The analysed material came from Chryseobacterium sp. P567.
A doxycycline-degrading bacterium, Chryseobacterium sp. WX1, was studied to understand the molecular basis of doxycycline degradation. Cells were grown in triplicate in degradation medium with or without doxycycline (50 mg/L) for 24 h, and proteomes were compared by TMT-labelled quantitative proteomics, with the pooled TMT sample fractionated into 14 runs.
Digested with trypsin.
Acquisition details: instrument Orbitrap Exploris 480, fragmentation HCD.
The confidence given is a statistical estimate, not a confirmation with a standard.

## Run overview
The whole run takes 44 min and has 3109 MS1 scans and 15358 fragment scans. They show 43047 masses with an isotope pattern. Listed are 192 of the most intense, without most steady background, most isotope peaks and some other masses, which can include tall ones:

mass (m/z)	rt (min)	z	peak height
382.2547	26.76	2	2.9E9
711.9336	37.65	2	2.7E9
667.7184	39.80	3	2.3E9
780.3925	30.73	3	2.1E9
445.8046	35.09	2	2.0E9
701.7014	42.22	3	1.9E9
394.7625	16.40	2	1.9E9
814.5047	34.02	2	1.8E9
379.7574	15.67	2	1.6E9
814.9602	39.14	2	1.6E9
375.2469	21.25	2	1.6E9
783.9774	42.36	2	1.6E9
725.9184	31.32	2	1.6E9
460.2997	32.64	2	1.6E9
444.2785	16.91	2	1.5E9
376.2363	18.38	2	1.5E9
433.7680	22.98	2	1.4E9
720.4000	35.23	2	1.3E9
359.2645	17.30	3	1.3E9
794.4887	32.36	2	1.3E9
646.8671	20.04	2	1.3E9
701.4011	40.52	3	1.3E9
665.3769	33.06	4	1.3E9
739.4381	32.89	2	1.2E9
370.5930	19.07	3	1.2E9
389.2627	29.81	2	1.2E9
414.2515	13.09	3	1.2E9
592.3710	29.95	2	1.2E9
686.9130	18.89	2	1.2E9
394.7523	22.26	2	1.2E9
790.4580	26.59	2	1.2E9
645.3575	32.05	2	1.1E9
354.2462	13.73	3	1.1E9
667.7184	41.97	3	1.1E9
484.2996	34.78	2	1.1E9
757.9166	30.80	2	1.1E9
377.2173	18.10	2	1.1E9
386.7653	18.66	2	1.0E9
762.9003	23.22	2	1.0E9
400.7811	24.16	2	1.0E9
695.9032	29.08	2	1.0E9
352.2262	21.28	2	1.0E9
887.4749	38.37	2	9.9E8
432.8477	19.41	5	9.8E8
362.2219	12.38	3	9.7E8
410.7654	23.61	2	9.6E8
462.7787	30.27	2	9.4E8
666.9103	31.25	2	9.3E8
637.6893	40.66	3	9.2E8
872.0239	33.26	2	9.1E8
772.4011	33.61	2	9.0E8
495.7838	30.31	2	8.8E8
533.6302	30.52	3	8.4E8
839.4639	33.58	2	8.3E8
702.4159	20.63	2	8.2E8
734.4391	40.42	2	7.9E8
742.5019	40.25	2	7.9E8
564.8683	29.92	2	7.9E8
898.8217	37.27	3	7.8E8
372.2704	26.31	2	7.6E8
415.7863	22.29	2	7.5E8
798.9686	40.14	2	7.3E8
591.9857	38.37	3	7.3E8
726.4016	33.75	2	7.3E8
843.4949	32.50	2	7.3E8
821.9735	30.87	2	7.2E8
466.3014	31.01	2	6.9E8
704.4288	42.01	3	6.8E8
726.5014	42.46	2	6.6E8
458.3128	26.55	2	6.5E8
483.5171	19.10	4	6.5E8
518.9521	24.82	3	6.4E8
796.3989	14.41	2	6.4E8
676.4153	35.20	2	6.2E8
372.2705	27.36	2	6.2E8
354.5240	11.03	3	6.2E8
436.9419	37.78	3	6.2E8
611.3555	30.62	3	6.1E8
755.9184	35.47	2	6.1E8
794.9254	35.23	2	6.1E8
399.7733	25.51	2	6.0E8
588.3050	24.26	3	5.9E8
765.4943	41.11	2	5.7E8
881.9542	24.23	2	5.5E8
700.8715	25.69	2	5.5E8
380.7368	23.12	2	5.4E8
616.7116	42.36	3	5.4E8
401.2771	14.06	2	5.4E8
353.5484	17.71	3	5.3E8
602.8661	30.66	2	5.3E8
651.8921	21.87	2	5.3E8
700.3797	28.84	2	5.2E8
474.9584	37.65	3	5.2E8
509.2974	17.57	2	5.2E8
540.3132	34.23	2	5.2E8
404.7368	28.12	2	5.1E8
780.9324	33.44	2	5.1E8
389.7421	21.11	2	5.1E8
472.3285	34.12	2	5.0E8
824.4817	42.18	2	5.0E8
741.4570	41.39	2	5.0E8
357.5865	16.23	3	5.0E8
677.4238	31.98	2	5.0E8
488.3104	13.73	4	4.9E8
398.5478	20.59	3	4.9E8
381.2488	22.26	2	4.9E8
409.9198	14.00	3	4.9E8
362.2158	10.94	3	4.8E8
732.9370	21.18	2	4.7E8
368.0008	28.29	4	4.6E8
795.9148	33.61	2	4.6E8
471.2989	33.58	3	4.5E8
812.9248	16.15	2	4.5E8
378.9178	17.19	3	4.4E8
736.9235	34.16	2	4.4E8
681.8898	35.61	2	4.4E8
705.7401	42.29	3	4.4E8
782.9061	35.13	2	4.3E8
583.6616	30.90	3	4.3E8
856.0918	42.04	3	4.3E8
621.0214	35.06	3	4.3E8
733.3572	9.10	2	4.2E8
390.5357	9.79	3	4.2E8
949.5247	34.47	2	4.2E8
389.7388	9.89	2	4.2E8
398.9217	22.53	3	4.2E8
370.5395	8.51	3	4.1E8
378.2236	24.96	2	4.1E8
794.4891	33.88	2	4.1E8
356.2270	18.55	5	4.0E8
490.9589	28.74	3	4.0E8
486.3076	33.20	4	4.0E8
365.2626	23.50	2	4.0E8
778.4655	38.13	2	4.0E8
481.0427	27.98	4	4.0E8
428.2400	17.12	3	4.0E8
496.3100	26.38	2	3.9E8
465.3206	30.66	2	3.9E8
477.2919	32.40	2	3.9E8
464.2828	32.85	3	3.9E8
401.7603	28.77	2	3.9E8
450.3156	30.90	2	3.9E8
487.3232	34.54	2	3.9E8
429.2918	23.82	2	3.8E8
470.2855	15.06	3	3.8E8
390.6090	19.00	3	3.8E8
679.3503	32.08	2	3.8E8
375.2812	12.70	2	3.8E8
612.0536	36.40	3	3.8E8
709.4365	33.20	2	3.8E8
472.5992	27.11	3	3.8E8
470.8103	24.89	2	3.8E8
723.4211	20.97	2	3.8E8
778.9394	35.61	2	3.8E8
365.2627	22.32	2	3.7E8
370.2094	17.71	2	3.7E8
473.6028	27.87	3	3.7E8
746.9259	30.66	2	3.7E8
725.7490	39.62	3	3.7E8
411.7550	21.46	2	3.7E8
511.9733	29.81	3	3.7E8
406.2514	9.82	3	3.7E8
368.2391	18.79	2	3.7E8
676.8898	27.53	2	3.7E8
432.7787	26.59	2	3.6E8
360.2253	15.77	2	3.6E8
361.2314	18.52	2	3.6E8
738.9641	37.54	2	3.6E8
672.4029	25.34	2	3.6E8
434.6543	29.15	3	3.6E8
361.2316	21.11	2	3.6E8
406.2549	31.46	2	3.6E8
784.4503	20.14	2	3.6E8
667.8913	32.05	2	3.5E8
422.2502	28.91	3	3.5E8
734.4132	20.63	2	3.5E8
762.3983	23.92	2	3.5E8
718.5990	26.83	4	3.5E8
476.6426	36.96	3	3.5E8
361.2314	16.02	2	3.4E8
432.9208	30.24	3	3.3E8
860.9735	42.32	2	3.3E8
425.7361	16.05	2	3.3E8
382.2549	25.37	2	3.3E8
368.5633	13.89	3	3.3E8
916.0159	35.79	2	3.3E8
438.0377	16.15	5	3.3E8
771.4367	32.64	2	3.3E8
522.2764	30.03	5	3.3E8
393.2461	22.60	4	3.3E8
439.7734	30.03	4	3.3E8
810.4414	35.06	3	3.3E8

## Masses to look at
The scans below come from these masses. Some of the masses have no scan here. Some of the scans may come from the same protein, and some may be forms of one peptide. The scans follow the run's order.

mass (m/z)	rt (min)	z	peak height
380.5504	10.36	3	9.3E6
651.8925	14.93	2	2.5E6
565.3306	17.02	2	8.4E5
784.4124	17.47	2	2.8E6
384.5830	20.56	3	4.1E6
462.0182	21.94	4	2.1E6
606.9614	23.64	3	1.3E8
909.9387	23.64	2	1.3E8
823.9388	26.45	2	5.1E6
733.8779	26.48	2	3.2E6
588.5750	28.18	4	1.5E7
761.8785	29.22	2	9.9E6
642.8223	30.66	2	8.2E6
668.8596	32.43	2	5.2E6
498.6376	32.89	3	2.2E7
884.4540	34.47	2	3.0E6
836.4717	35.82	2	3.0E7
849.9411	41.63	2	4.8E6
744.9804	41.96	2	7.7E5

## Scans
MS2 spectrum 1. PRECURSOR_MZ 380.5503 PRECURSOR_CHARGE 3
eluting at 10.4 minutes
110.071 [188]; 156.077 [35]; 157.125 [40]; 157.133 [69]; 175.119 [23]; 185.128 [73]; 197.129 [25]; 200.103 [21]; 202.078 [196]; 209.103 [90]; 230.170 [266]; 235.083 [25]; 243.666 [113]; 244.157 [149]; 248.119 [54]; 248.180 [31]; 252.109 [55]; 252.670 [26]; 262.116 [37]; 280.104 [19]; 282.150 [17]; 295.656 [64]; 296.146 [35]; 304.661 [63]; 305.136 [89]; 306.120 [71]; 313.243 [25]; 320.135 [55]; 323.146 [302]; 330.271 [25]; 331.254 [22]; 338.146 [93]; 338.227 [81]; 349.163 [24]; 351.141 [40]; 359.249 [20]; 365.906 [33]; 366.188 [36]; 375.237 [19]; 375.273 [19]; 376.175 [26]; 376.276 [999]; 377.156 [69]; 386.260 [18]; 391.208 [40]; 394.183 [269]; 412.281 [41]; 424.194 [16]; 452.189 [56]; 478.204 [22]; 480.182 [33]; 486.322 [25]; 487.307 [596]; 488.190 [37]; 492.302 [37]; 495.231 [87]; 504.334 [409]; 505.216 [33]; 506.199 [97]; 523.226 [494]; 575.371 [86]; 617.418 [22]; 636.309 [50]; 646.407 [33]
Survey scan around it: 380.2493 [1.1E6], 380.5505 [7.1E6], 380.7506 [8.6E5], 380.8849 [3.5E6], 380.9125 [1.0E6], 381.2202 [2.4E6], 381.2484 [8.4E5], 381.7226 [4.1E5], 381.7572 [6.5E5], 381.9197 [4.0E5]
Call: ANHAEIQK[TMT6plex]
Confidence: 0.98
Fragment ions:
110.071  immonium H
209.103  HA internal
230.170  tag ion
244.157  y2-NH3^2+
252.109  NH internal
252.670  y2^2+
262.116  b5^2+
305.136  b3-H2O
306.120  b3-NH3
320.135  HAE-H2O internal
323.146  b3
338.146  HAE internal
359.249  y1-NH3
366.188  a4
376.175  b4-H2O
376.276  y1
377.156  b4-NH3
394.183  b4
452.189  NHAE internal
486.322  y2-H2O
487.307  y2-NH3
495.231  a5
504.334  y2
505.216  b5-H2O
506.199  b5-NH3
523.226  b5
617.418  y3
636.309  b6

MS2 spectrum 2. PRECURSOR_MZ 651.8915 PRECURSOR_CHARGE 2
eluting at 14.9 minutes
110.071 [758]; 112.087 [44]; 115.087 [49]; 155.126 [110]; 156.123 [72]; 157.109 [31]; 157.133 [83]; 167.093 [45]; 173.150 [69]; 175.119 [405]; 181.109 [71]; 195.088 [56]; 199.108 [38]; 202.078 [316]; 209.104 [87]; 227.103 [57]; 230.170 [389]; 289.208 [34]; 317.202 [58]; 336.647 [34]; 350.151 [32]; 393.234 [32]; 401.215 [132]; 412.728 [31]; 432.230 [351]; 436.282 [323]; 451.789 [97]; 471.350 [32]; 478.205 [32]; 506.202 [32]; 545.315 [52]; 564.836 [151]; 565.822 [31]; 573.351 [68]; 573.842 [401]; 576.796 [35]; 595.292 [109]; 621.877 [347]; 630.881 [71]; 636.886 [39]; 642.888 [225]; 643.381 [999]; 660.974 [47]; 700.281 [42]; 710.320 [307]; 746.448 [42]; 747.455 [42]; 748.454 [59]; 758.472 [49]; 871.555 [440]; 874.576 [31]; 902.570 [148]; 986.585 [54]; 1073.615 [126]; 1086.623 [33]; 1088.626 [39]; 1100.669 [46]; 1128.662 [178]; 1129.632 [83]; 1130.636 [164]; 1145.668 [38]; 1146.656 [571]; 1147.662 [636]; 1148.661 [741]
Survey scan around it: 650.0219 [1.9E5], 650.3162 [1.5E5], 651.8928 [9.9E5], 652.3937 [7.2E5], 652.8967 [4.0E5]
Call: [TMT6plex]-SDLK[TMT6plex]PER
Confidence: 0.65
Fragment ions:
112.087  immonium R-NH3
157.109  y1-H2O
175.119  y1
230.170  tag ion
289.208  a1
317.202  b1
401.215  y3
432.230  b2
436.282  y5^2+
451.789  b4^2+
545.315  b3
564.836  b6^2+
642.888  parent-H2O^2+
643.381  parent-NH3^2+
758.472  y4
871.555  y5
874.576  a4
902.570  b4
986.585  y6
1100.669  a6
1128.662  b6

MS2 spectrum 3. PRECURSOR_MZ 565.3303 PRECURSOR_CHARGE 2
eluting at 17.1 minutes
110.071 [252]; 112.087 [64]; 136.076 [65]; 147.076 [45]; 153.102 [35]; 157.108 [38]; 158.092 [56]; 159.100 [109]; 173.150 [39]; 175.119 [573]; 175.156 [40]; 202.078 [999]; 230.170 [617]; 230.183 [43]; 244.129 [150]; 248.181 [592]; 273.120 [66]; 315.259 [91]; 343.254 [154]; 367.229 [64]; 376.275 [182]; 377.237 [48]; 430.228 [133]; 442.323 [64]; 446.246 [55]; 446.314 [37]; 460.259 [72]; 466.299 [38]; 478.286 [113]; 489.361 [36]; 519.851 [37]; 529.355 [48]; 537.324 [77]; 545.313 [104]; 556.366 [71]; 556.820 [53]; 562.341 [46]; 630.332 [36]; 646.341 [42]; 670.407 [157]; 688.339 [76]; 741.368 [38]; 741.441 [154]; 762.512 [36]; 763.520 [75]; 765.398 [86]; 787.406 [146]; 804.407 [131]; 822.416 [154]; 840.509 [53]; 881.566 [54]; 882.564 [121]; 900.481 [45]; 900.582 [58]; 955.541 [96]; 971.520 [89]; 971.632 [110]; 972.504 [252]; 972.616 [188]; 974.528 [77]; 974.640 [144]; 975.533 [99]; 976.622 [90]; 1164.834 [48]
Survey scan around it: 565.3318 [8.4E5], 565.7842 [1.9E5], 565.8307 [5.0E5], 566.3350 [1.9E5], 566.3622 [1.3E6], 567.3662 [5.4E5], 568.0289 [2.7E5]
Call: [TMT6plex]-IVNNAVDR
Confidence: 0.95
Fragment ions:
112.087  immonium R-NH3
157.108  y1-H2O
158.092  y1-NH3
175.119  y1
230.170  tag ion
273.120  y2-NH3
315.259  a1
343.254  b1
442.323  b2
556.366  b3
556.820  parent-NH3^2+
670.407  b4
688.339  y6
741.441  b5
787.406  y7
840.509  b6
955.541  b7

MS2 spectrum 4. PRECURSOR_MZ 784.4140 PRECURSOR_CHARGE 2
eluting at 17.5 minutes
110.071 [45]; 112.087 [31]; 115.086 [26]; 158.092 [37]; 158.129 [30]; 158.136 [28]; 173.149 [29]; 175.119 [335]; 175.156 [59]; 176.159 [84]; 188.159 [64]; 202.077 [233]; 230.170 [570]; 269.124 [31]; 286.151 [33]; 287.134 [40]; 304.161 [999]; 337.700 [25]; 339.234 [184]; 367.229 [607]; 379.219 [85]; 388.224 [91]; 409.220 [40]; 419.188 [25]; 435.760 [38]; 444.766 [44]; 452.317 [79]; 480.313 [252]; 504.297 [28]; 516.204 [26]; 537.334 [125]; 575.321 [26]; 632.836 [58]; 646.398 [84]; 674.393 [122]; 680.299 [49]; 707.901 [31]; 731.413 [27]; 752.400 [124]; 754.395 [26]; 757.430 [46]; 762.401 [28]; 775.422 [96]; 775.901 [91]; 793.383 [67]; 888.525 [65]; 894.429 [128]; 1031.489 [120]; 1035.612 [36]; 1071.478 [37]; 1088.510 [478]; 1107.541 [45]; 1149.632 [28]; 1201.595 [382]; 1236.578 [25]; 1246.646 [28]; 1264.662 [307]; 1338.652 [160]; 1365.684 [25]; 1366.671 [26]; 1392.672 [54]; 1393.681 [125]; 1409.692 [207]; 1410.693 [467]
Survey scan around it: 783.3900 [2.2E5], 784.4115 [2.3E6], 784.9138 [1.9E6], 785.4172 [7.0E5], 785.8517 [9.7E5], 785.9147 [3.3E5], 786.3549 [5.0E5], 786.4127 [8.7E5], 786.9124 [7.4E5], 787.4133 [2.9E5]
Call: [TMT6plex]-HIGHTLFNDER
Confidence: 0.99
Fragment ions:
110.071  immonium H
112.087  immonium R-NH3
158.092  y1-NH3
175.119  y1
230.170  tag ion
286.151  y2-H2O
287.134  y2-NH3
304.161  y2
339.234  a1
367.229  b1
379.219  b5-H2O^2+
388.224  b5^2+
409.220  IGHT internal
419.188  y3
435.760  b6-H2O^2+
444.766  b6^2+
452.317  a2
480.313  b2
516.204  y4-NH3
537.334  b3
575.321  b8^2+
632.836  b9^2+
646.398  a4
674.393  b4
680.299  y5
757.430  b5-H2O
775.901  parent-NH3^2+
793.383  y6
888.525  b6
894.429  y7
1031.489  y8
1071.478  y9-NH3
1088.510  y9
1149.632  b8
1201.595  y10
1246.646  b9-H2O
1264.662  b9

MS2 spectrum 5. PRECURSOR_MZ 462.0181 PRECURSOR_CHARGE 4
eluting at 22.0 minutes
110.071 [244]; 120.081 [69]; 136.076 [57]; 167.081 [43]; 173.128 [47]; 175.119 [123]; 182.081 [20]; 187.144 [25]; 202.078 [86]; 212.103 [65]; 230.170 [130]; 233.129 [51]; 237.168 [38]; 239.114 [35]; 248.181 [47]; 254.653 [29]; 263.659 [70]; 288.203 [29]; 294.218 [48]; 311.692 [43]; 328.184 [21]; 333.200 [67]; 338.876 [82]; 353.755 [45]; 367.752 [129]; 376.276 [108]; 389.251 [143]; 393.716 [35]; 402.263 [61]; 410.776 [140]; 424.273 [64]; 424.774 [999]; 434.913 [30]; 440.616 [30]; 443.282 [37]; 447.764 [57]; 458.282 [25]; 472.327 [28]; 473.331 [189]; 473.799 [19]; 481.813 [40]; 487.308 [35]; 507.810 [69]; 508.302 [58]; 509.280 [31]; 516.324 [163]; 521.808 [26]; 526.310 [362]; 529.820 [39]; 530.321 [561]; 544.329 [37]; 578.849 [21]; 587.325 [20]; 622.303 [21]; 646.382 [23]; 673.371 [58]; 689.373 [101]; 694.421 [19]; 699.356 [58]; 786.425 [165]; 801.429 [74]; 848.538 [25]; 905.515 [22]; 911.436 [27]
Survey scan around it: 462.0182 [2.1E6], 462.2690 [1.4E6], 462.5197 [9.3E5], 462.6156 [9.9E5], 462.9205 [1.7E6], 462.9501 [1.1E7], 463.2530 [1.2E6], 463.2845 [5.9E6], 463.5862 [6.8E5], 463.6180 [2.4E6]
Call: [TMT6plex]-K[TMT6plex]FNPNPYHTLR
Confidence: 0.99
Fragment ions:
110.071  immonium H
120.081  immonium F
136.076  immonium Y
175.119  y1
212.103  NP internal
230.170  tag ion
239.114  HT internal
254.653  y4-H2O^2+
263.659  y4^2+
288.203  y2
294.218  b1^2+
367.752  b2^2+
389.251  y3
393.716  y6^2+
424.774  b3^2+
508.302  y4-H2O
509.280  y4-NH3
521.808  b5-NH3^2+
526.310  y4
530.321  b5^2+
578.849  b6^2+
689.373  y5
786.425  y6
848.538  b3

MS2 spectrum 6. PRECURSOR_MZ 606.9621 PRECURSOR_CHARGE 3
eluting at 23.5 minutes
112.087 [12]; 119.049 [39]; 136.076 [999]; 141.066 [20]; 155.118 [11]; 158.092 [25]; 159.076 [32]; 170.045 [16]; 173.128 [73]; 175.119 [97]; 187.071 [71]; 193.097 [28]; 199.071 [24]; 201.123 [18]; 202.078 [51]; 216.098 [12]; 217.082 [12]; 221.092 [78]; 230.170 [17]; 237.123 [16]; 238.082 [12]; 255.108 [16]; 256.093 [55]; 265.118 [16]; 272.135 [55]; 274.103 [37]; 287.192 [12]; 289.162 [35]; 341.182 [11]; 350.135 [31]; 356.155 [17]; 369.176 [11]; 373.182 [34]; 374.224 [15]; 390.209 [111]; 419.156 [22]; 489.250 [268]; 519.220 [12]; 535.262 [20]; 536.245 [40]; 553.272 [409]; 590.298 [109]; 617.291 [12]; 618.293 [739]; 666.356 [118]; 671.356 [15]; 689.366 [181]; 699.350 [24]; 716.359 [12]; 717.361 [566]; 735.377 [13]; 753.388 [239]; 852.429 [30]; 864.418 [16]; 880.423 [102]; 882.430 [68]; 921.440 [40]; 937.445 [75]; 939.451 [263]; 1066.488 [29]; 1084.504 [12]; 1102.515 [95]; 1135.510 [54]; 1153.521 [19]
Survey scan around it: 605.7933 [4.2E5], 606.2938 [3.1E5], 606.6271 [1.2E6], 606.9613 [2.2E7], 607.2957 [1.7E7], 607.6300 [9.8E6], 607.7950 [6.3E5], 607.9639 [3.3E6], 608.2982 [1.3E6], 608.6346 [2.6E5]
Call: [TMT6plex]-GSDEVYGESIYTNR
Confidence: 0.99
Fragment ions:
112.087  immonium R-NH3
136.076  immonium Y
158.092  y1-NH3
159.076  GE-CO internal
173.128  SI-CO internal
175.119  y1
187.071  GE internal
193.097  YG-CO internal
199.071  ES-H2O internal
201.123  SI internal
216.098  TN internal
217.082  ES internal
221.092  YG internal
230.170  tag ion
237.123  YT-CO internal
256.093  GES-H2O internal
265.118  YT internal
272.135  y2-NH3
274.103  GES internal
287.192  b1
289.162  y2
350.135  YGE internal
373.182  y3-NH3
374.224  b2
390.209  y3
489.250  b3
535.262  y4-H2O
536.245  y4-NH3
553.272  y4
590.298  a4
618.293  b4
666.356  y5
689.366  a5
699.350  b5-H2O
717.361  b5
735.377  y6-H2O
753.388  y6
852.429  a6
864.418  y7-H2O
880.423  b6
882.430  y7
921.440  y8-H2O
937.445  b7
939.451  y8
1066.488  b8
1084.504  y9-H2O
1102.515  y9
1135.510  b9-H2O
1153.521  b9

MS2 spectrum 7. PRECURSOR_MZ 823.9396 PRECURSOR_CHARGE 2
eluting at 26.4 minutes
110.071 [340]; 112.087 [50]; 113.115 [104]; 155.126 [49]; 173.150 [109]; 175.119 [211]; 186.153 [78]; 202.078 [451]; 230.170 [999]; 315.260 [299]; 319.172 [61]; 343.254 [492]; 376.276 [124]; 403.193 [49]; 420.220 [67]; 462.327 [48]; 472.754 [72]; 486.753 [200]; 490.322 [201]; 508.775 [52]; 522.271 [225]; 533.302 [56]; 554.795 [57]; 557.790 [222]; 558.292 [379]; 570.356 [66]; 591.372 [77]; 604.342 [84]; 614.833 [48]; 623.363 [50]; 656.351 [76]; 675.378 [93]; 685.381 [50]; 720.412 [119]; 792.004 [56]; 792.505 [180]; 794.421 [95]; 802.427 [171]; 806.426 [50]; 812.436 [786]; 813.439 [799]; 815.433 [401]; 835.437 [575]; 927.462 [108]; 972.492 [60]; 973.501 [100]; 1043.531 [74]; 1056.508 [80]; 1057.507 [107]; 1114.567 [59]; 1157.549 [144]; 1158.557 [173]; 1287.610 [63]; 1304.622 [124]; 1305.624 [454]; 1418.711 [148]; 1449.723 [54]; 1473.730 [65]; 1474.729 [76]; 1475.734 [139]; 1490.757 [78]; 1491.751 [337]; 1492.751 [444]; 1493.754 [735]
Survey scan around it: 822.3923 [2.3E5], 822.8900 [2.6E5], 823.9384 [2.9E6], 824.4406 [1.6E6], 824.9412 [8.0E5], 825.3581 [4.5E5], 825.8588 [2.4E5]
Call: [TMT6plex]-LFTEDHAALTGSR
Confidence: 0.99
Fragment ions:
110.071  immonium H
112.087  immonium R-NH3
175.119  y1
230.170  tag ion
315.260  a1
319.172  y3
343.254  b1
403.193  y4-NH3
420.220  y4
462.327  a2
486.753  b6^2+
490.322  b2
522.271  b7^2+
533.302  y5
557.790  b8^2+
591.372  b3
604.342  y6
675.378  y7
720.412  b4
794.421  y8-H2O
812.436  y8
813.439  y8 M+1
835.437  b5
927.462  y9
972.492  b6
1043.531  b7
1056.508  y10
1114.567  b8
1157.549  y11
1158.557  y11 M+1
1304.622  y12

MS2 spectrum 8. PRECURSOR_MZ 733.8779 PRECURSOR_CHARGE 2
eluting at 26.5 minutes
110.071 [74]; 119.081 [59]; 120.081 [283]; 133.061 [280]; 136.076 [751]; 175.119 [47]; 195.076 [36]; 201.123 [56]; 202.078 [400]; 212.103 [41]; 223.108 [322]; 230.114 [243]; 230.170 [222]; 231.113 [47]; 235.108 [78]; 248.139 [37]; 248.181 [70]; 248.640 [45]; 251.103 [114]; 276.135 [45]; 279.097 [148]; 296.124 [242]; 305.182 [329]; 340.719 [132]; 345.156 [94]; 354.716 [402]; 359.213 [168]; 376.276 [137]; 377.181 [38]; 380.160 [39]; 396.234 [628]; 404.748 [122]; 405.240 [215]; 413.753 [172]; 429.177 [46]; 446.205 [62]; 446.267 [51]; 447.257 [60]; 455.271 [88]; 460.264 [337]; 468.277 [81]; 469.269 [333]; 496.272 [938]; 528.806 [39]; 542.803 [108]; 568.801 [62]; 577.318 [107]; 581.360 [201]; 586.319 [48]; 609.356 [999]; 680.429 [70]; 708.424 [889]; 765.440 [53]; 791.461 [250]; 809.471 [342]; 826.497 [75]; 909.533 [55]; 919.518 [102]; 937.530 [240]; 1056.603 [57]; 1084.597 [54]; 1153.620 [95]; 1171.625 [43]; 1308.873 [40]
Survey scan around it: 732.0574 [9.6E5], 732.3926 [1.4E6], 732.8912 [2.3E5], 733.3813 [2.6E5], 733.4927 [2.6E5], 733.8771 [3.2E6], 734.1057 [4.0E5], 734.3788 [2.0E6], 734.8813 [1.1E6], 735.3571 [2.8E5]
Call: [TMT6plex]-EHIVTQFSYN
Confidence: 0.99
Fragment ions:
110.071  immonium H
120.081  immonium F
133.061  y1
136.076  immonium Y
201.123  VT internal
212.103  TQ-H2O internal
223.108  SY-CO internal
230.114  TQ internal
230.170  tag ion
235.108  FS internal
248.139  QF-CO internal
251.103  SY internal
276.135  QF internal
279.097  y2-NH3
296.124  y2
359.213  b1
377.181  TQF internal
396.234  b5-H2O^2+
405.240  b5^2+
460.264  b6-H2O^2+
468.277  a2
469.269  b6^2+
496.272  b2
542.803  b7^2+
577.318  b8-H2O^2+
581.360  a3
586.319  b8^2+
609.356  b3
680.429  a4
708.424  b4
791.461  b5-H2O
809.471  b5
909.533  a6
919.518  b6-H2O
937.530  b6
1056.603  a7
1084.597  b7
1153.620  b8-H2O
1171.625  b8

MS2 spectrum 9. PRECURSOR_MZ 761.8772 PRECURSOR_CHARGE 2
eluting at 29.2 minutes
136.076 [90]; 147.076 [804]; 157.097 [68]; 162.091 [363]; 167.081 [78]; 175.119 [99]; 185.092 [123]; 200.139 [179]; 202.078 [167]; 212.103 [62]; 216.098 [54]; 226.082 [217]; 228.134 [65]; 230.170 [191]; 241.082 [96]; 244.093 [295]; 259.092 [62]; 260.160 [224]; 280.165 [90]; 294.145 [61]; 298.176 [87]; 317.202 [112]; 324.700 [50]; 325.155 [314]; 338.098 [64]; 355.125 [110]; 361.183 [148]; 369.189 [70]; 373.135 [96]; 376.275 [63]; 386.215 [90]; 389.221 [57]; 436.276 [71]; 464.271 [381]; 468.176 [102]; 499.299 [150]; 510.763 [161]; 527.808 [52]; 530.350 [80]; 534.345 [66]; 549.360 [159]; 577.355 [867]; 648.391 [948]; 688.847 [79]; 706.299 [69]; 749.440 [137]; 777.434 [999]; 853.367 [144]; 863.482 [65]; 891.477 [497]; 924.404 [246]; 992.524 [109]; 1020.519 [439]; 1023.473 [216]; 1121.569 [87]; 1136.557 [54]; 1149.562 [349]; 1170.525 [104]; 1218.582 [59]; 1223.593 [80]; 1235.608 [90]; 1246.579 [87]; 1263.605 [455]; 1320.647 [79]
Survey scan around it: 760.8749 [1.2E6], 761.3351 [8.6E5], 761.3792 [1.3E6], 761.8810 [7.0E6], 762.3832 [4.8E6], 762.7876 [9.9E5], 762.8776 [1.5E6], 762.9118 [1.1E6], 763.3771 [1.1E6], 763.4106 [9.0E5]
Call: [TMT6plex]-SFIAENEENIQ
Confidence: 0.90
Fragment ions:
147.076  y1
200.139  NI-CO internal
216.098  EN-CO internal
226.082  EN-H2O internal
228.134  NI internal
230.170  tag ion
241.082  EE-H2O internal
244.093  EN internal
259.092  EE internal
260.160  y2
317.202  b1
355.125  ENE-H2O internal
373.135  ENE internal
436.276  a2
464.271  b2
549.360  a3
577.355  b3
648.391  b4
749.440  a5
777.434  b5
863.482  a6
891.477  b6
992.524  a7
1020.519  b7
1121.569  a8
1149.562  b8
1235.608  a9
1246.579  b9-NH3
1263.605  b9

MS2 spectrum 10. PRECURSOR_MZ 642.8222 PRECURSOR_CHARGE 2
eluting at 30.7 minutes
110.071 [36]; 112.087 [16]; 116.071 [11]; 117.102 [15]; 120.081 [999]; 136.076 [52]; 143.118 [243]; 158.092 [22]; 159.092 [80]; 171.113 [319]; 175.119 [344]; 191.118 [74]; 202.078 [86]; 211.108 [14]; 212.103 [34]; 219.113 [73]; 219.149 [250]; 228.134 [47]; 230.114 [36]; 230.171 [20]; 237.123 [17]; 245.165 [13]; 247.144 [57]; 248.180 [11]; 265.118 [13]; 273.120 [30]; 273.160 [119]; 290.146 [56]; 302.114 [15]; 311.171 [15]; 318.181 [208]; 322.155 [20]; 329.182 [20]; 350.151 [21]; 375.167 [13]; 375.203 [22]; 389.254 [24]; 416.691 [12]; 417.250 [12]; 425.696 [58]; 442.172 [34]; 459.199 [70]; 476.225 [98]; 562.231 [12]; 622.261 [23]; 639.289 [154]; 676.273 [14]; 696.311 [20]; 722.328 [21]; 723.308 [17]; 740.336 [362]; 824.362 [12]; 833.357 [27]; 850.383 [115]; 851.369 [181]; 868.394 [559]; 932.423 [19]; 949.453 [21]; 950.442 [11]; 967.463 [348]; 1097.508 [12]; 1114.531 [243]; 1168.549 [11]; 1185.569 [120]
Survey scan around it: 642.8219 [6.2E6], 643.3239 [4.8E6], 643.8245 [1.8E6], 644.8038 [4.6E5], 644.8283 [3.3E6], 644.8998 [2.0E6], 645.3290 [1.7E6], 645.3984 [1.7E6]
Call: VAFVQTYWDR
Confidence: 0.99
Fragment ions:
112.087  immonium R-NH3
120.081  immonium F
136.076  immonium Y
143.118  a2
158.092  y1-NH3
159.092  immonium W
171.113  b2
175.119  y1
191.118  AF-CO internal
212.103  QT-H2O internal
219.113  AF internal
219.149  FV-CO internal
228.134  VQ internal
230.114  QT internal
237.123  TY-CO internal
247.144  FV internal
265.118  TY internal
273.120  y2-NH3
290.146  y2
302.114  WD internal
311.171  VQT-H2O internal
318.181  b3
322.155  YW-CO internal
329.182  VQT internal
350.151  YW internal
375.203  FVQ internal
389.254  a4
417.250  b4
425.696  y6-H2O^2+
459.199  y3-NH3
476.225  y3
622.261  y4-NH3
639.289  y4
722.328  y5-H2O
723.308  y5-NH3
740.336  y5
850.383  y6-H2O
851.369  y6-NH3
868.394  y6
949.453  y7-H2O
950.442  y7-NH3
967.463  y7
1097.508  y8-NH3
1114.531  y8
1168.549  y9-NH3
1185.569  y9

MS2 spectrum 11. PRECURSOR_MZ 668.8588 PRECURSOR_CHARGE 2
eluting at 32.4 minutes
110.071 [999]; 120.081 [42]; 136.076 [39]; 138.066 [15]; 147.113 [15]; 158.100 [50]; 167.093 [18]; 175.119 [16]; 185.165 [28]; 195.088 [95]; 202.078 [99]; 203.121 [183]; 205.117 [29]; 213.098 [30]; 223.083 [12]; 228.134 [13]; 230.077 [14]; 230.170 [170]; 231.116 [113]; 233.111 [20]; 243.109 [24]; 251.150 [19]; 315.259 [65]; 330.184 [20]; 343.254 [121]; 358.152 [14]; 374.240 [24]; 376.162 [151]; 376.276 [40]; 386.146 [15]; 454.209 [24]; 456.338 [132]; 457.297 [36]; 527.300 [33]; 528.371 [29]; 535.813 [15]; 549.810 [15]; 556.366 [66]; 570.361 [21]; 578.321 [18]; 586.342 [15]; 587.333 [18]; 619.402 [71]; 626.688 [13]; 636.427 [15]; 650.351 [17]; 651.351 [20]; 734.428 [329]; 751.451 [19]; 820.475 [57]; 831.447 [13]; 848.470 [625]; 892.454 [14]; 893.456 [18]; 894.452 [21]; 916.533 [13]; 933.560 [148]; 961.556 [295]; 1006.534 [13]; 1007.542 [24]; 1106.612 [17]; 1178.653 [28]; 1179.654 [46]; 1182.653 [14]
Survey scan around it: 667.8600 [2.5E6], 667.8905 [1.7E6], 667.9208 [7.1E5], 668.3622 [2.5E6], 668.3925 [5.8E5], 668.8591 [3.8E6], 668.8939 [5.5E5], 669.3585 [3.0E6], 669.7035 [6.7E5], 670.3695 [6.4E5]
Call: [TMT6plex]-IIYDNLHGY
Confidence: 0.99
Fragment ions:
110.071  immonium H
136.076  immonium Y
167.093  HG-CO internal
195.088  HG internal
228.134  NL internal
230.077  DN internal
230.170  tag ion
251.150  LH internal
315.259  a1
343.254  b1
358.152  y3-H2O
376.162  y3
456.338  b2
549.810  b7^2+
578.321  b8^2+
619.402  b3
734.428  b4
820.475  a5
831.447  b5-NH3
848.470  b5
933.560  a6
961.556  b6

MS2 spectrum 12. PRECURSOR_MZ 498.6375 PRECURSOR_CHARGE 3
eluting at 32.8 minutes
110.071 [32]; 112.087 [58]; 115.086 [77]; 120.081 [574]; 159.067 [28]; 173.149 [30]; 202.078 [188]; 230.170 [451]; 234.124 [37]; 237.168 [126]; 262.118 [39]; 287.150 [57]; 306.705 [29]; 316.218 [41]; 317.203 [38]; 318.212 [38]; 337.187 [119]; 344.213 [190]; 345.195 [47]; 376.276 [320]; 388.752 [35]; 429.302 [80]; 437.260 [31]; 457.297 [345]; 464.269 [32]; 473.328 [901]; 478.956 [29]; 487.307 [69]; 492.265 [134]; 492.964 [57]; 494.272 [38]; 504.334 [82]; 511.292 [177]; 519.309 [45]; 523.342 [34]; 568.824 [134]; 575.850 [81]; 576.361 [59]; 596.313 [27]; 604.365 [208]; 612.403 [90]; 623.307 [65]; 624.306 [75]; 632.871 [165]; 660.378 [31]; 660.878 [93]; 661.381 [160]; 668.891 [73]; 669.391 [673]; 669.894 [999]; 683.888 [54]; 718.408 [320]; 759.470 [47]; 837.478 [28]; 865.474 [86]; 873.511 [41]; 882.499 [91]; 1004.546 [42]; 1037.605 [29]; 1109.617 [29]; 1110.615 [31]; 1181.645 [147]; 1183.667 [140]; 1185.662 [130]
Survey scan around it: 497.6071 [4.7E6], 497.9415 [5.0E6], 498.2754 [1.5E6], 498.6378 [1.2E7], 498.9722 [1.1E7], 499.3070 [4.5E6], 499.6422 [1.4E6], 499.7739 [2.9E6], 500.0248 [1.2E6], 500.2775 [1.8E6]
Call: [TMT6plex]-NLFNFRPK[TMT6plex]
Confidence: 0.99
Fragment ions:
112.087  immonium R-NH3
120.081  immonium F
230.170  tag ion
234.124  FN-CO internal
237.168  y2^2+
262.118  FN internal
306.705  y3-NH3^2+
316.218  a1
344.213  b1
376.276  y1
388.752  y4^2+
429.302  a2
437.260  y5-NH3^2+
457.297  b2
473.328  y2
492.964  parent-NH3^3+
511.292  b6^2+
519.309  y6^2+
575.850  y7^2+
604.365  b3
612.403  y3-NH3
718.408  b4
759.470  y4-NH3
837.478  a5
865.474  b5
873.511  y5-NH3
1004.546  b6-NH3
1037.605  y6

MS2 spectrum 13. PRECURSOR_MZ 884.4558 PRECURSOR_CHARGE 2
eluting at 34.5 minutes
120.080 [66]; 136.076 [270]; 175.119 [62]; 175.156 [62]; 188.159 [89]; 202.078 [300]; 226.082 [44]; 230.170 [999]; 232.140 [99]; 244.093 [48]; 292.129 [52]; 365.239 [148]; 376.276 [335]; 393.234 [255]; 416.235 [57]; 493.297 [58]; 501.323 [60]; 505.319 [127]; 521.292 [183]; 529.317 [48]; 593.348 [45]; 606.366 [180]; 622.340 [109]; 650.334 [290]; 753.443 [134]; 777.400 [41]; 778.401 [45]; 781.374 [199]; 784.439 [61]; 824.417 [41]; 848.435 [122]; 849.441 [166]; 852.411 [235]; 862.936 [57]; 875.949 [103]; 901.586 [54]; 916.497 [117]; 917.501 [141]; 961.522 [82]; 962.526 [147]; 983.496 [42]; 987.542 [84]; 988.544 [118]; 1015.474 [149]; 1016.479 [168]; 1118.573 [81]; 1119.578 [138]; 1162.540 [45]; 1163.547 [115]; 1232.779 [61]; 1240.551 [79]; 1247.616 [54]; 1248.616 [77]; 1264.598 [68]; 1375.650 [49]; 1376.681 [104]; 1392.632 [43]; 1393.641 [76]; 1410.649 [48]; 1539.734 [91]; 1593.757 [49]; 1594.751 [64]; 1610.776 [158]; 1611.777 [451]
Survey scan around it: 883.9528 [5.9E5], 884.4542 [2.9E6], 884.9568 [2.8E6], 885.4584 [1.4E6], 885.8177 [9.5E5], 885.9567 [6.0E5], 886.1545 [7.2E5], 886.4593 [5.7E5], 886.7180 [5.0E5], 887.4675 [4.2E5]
Call: [TMT6plex]-YQEMAYFTEK[TMT6plex]
Confidence: 0.99
Fragment ions:
120.080  immonium F
136.076  immonium Y
230.170  tag ion
365.239  a1
376.276  y1
393.234  b1
493.297  a2
505.319  y2
521.292  b2
606.366  y3
622.340  a3
650.334  b3
781.374  b4
824.417  a5
852.411  b5
875.949  parent-NH3^2+
916.497  y5
987.542  y6
1015.474  b6
1016.479  b6 M+1
1118.573  y7
1162.540  b7
1247.616  y8
1248.616  y8 M+1
1392.632  b9

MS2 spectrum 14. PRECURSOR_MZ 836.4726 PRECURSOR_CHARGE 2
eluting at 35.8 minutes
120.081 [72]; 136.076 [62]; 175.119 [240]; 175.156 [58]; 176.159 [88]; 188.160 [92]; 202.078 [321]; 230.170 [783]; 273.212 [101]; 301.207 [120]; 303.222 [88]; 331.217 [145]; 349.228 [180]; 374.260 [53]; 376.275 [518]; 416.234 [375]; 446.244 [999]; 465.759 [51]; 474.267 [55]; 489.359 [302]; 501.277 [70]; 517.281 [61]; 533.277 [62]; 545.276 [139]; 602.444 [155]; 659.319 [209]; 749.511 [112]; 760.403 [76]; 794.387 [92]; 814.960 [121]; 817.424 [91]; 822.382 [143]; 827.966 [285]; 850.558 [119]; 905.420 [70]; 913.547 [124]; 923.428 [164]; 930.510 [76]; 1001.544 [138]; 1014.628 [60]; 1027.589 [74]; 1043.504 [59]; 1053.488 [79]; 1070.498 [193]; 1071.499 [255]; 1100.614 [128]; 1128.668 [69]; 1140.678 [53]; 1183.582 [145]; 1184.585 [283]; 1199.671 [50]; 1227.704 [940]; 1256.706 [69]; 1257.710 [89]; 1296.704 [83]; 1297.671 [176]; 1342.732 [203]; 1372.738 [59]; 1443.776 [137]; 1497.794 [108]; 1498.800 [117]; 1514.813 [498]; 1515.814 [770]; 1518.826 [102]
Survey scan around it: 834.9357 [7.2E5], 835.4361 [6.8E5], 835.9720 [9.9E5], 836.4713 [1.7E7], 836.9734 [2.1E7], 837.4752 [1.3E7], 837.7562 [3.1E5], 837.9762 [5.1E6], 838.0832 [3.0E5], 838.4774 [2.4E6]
Call: [TMT6plex]-ADENYTFIIK[TMT6plex]
Confidence: 0.99
Fragment ions:
120.081  immonium F
136.076  immonium Y
230.170  tag ion
273.212  a1
301.207  b1
376.275  y1
416.234  b2
489.359  y2
517.281  a3
545.276  b3
602.444  y3
659.319  b4
749.511  y4
794.387  a5
822.382  b5
850.558  y5
905.420  b6-H2O
923.428  b6
1070.498  b7
1071.499  b7 M+1
1183.582  b8
1256.706  y8
1257.710  y8 M+1

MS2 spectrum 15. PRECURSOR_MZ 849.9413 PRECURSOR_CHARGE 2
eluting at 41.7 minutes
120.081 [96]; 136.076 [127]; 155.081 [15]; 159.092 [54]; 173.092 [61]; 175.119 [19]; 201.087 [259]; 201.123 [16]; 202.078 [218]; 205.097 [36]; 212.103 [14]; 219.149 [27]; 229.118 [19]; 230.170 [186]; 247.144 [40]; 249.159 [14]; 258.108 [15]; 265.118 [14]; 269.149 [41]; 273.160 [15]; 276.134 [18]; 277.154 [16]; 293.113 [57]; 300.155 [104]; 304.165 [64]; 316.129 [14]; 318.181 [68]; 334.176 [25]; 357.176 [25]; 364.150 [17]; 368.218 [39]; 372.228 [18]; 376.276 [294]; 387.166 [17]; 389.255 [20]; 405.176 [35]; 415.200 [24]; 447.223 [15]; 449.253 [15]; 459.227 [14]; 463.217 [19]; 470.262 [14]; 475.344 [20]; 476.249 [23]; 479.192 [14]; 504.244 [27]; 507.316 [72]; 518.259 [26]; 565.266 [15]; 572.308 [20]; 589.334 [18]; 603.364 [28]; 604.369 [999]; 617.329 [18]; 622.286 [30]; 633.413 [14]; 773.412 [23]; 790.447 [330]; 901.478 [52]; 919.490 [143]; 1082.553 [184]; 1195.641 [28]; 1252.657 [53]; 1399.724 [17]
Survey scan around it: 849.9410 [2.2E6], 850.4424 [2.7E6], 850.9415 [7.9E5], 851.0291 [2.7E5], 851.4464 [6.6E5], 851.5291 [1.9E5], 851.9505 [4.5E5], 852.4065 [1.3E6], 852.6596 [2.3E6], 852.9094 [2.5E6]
Call: AEVFGLYEWPMK[TMT6plex]
Confidence: 0.99
Fragment ions:
120.081  immonium F
136.076  immonium Y
159.092  immonium W
173.092  a2
201.087  b2
201.123  EV-CO internal
205.097  FG internal
219.149  VF-CO internal
229.118  EV internal
230.170  tag ion
247.144  VF internal
249.159  LY-CO internal
265.118  YE-CO internal
277.154  LY internal
293.113  YE internal
300.155  b3
304.165  VFG internal
316.129  EW internal
318.181  FGL internal
334.176  GLY internal
376.276  y1
447.223  b4
463.217  GLYE internal
476.249  a5
479.192  YEW internal
504.244  b5
507.316  y2
589.334  a6
604.369  y3
617.329  b6
790.447  y4
901.478  y5-H2O
919.490  y5
1082.553  y6
1195.641  y7
1252.657  y8
1399.724  y9

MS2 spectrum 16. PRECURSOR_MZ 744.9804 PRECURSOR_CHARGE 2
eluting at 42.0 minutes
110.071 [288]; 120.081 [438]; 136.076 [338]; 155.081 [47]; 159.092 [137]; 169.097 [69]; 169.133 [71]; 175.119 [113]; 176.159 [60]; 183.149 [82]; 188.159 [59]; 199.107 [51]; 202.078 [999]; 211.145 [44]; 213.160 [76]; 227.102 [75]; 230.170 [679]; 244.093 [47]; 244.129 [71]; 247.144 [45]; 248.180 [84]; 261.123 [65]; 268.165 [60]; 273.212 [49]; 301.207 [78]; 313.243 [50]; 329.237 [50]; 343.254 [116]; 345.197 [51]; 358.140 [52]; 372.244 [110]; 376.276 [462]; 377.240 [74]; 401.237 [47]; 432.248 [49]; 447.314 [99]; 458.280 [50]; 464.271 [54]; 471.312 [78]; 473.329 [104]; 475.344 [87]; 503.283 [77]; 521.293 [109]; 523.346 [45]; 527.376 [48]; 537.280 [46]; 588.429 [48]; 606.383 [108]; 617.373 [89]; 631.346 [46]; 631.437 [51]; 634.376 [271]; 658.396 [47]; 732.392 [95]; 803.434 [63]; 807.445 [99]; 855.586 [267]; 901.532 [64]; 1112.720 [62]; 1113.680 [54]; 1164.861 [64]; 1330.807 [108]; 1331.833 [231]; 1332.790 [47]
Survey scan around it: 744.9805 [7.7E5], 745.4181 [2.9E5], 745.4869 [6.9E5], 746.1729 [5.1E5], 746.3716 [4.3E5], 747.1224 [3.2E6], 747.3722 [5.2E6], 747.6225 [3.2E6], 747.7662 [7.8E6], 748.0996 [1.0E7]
Call: [TMT6plex]-FSGLPGLIVK[TMT6plex]
Confidence: 0.99
Fragment ions:
120.081  immonium F
230.170  tag ion
268.165  GLP internal
376.276  y1
377.240  b1
464.271  b2
475.344  y2
503.283  b3-H2O
521.293  b3
588.429  y3
606.383  a4
634.376  b4
855.586  y6
901.532  b7
1112.720  y9
1113.680  b9

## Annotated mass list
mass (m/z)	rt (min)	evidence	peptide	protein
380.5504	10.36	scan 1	ANHAEIQK[TMT6plex]	YicC family protein (A0A411DK90)
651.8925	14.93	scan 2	[TMT6plex]-SDLK[TMT6plex]PER (uncertain)	TonB-dependent receptor (A0A411DU58), if the peptide is right
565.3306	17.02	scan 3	[TMT6plex]-IVNNAVDR	YicC family protein (A0A411DK90)
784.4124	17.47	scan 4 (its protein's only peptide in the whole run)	[TMT6plex]-HIGHTLFNDER	Pseudouridine synthase (A0A411DTX6) (rests on one peptide)
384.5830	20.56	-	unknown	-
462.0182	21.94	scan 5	[TMT6plex]-K[TMT6plex]FNPNPYHTLR	TonB-dependent receptor (A0A411DU58)
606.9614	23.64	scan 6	[TMT6plex]-GSDEVYGESIYTNR	TonB-dependent receptor (A0A411DU58)
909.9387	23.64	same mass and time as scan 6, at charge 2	[TMT6plex]-GSDEVYGESIYTNR	TonB-dependent receptor (A0A411DU58)
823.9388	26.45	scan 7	[TMT6plex]-LFTEDHAALTGSR	TonB-dependent receptor (A0A411DU58)
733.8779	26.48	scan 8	[TMT6plex]-EHIVTQFSYN	TonB-dependent receptor (A0A411DU58)
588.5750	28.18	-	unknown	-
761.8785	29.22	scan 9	[TMT6plex]-SFIAENEENIQ	Acyl-CoA reductase (A0A411DTC6)
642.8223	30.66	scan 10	VAFVQTYWDR	TonB-dependent receptor (A0A411DU58)
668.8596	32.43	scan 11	[TMT6plex]-IIYDNLHGY	TonB-dependent receptor (A0A411DU58)
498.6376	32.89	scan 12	[TMT6plex]-NLFNFRPK[TMT6plex]	TonB-dependent receptor (A0A411DU58)
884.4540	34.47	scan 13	[TMT6plex]-YQEMAYFTEK[TMT6plex]	YicC family protein (A0A411DK90)
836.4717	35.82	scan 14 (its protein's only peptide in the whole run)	[TMT6plex]-ADENYTFIIK[TMT6plex]	DUF3859 domain-containing protein (A0A411DI62) (rests on one peptide)
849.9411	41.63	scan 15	AEVFGLYEWPMK[TMT6plex]	TonB-dependent receptor (A0A411DU58)
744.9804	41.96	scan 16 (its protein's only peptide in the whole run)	[TMT6plex]-FSGLPGLIVK[TMT6plex]	GLPGLI family protein (A0A411DJD1) (rests on one peptide)

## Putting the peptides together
- Scans 1, 3 and 13: 3 peptides of YicC family protein (EU348_06065, A0A411DK90, Chryseobacterium indologenes). These scans cover residues 132-139, 200-209 and 258-265 of its 285 residues.
- Scans 5, 6, 7, 8, 10, 11, 12 and 15: 8 peptides of TonB-dependent receptor (EU348_15540, A0A411DU58, Chryseobacterium indologenes). These scans cover residues 270-305, 324-333, 413-423, 435-447, 504-512 and 626-633 of its 682 residues. Scan 2 may belong here too.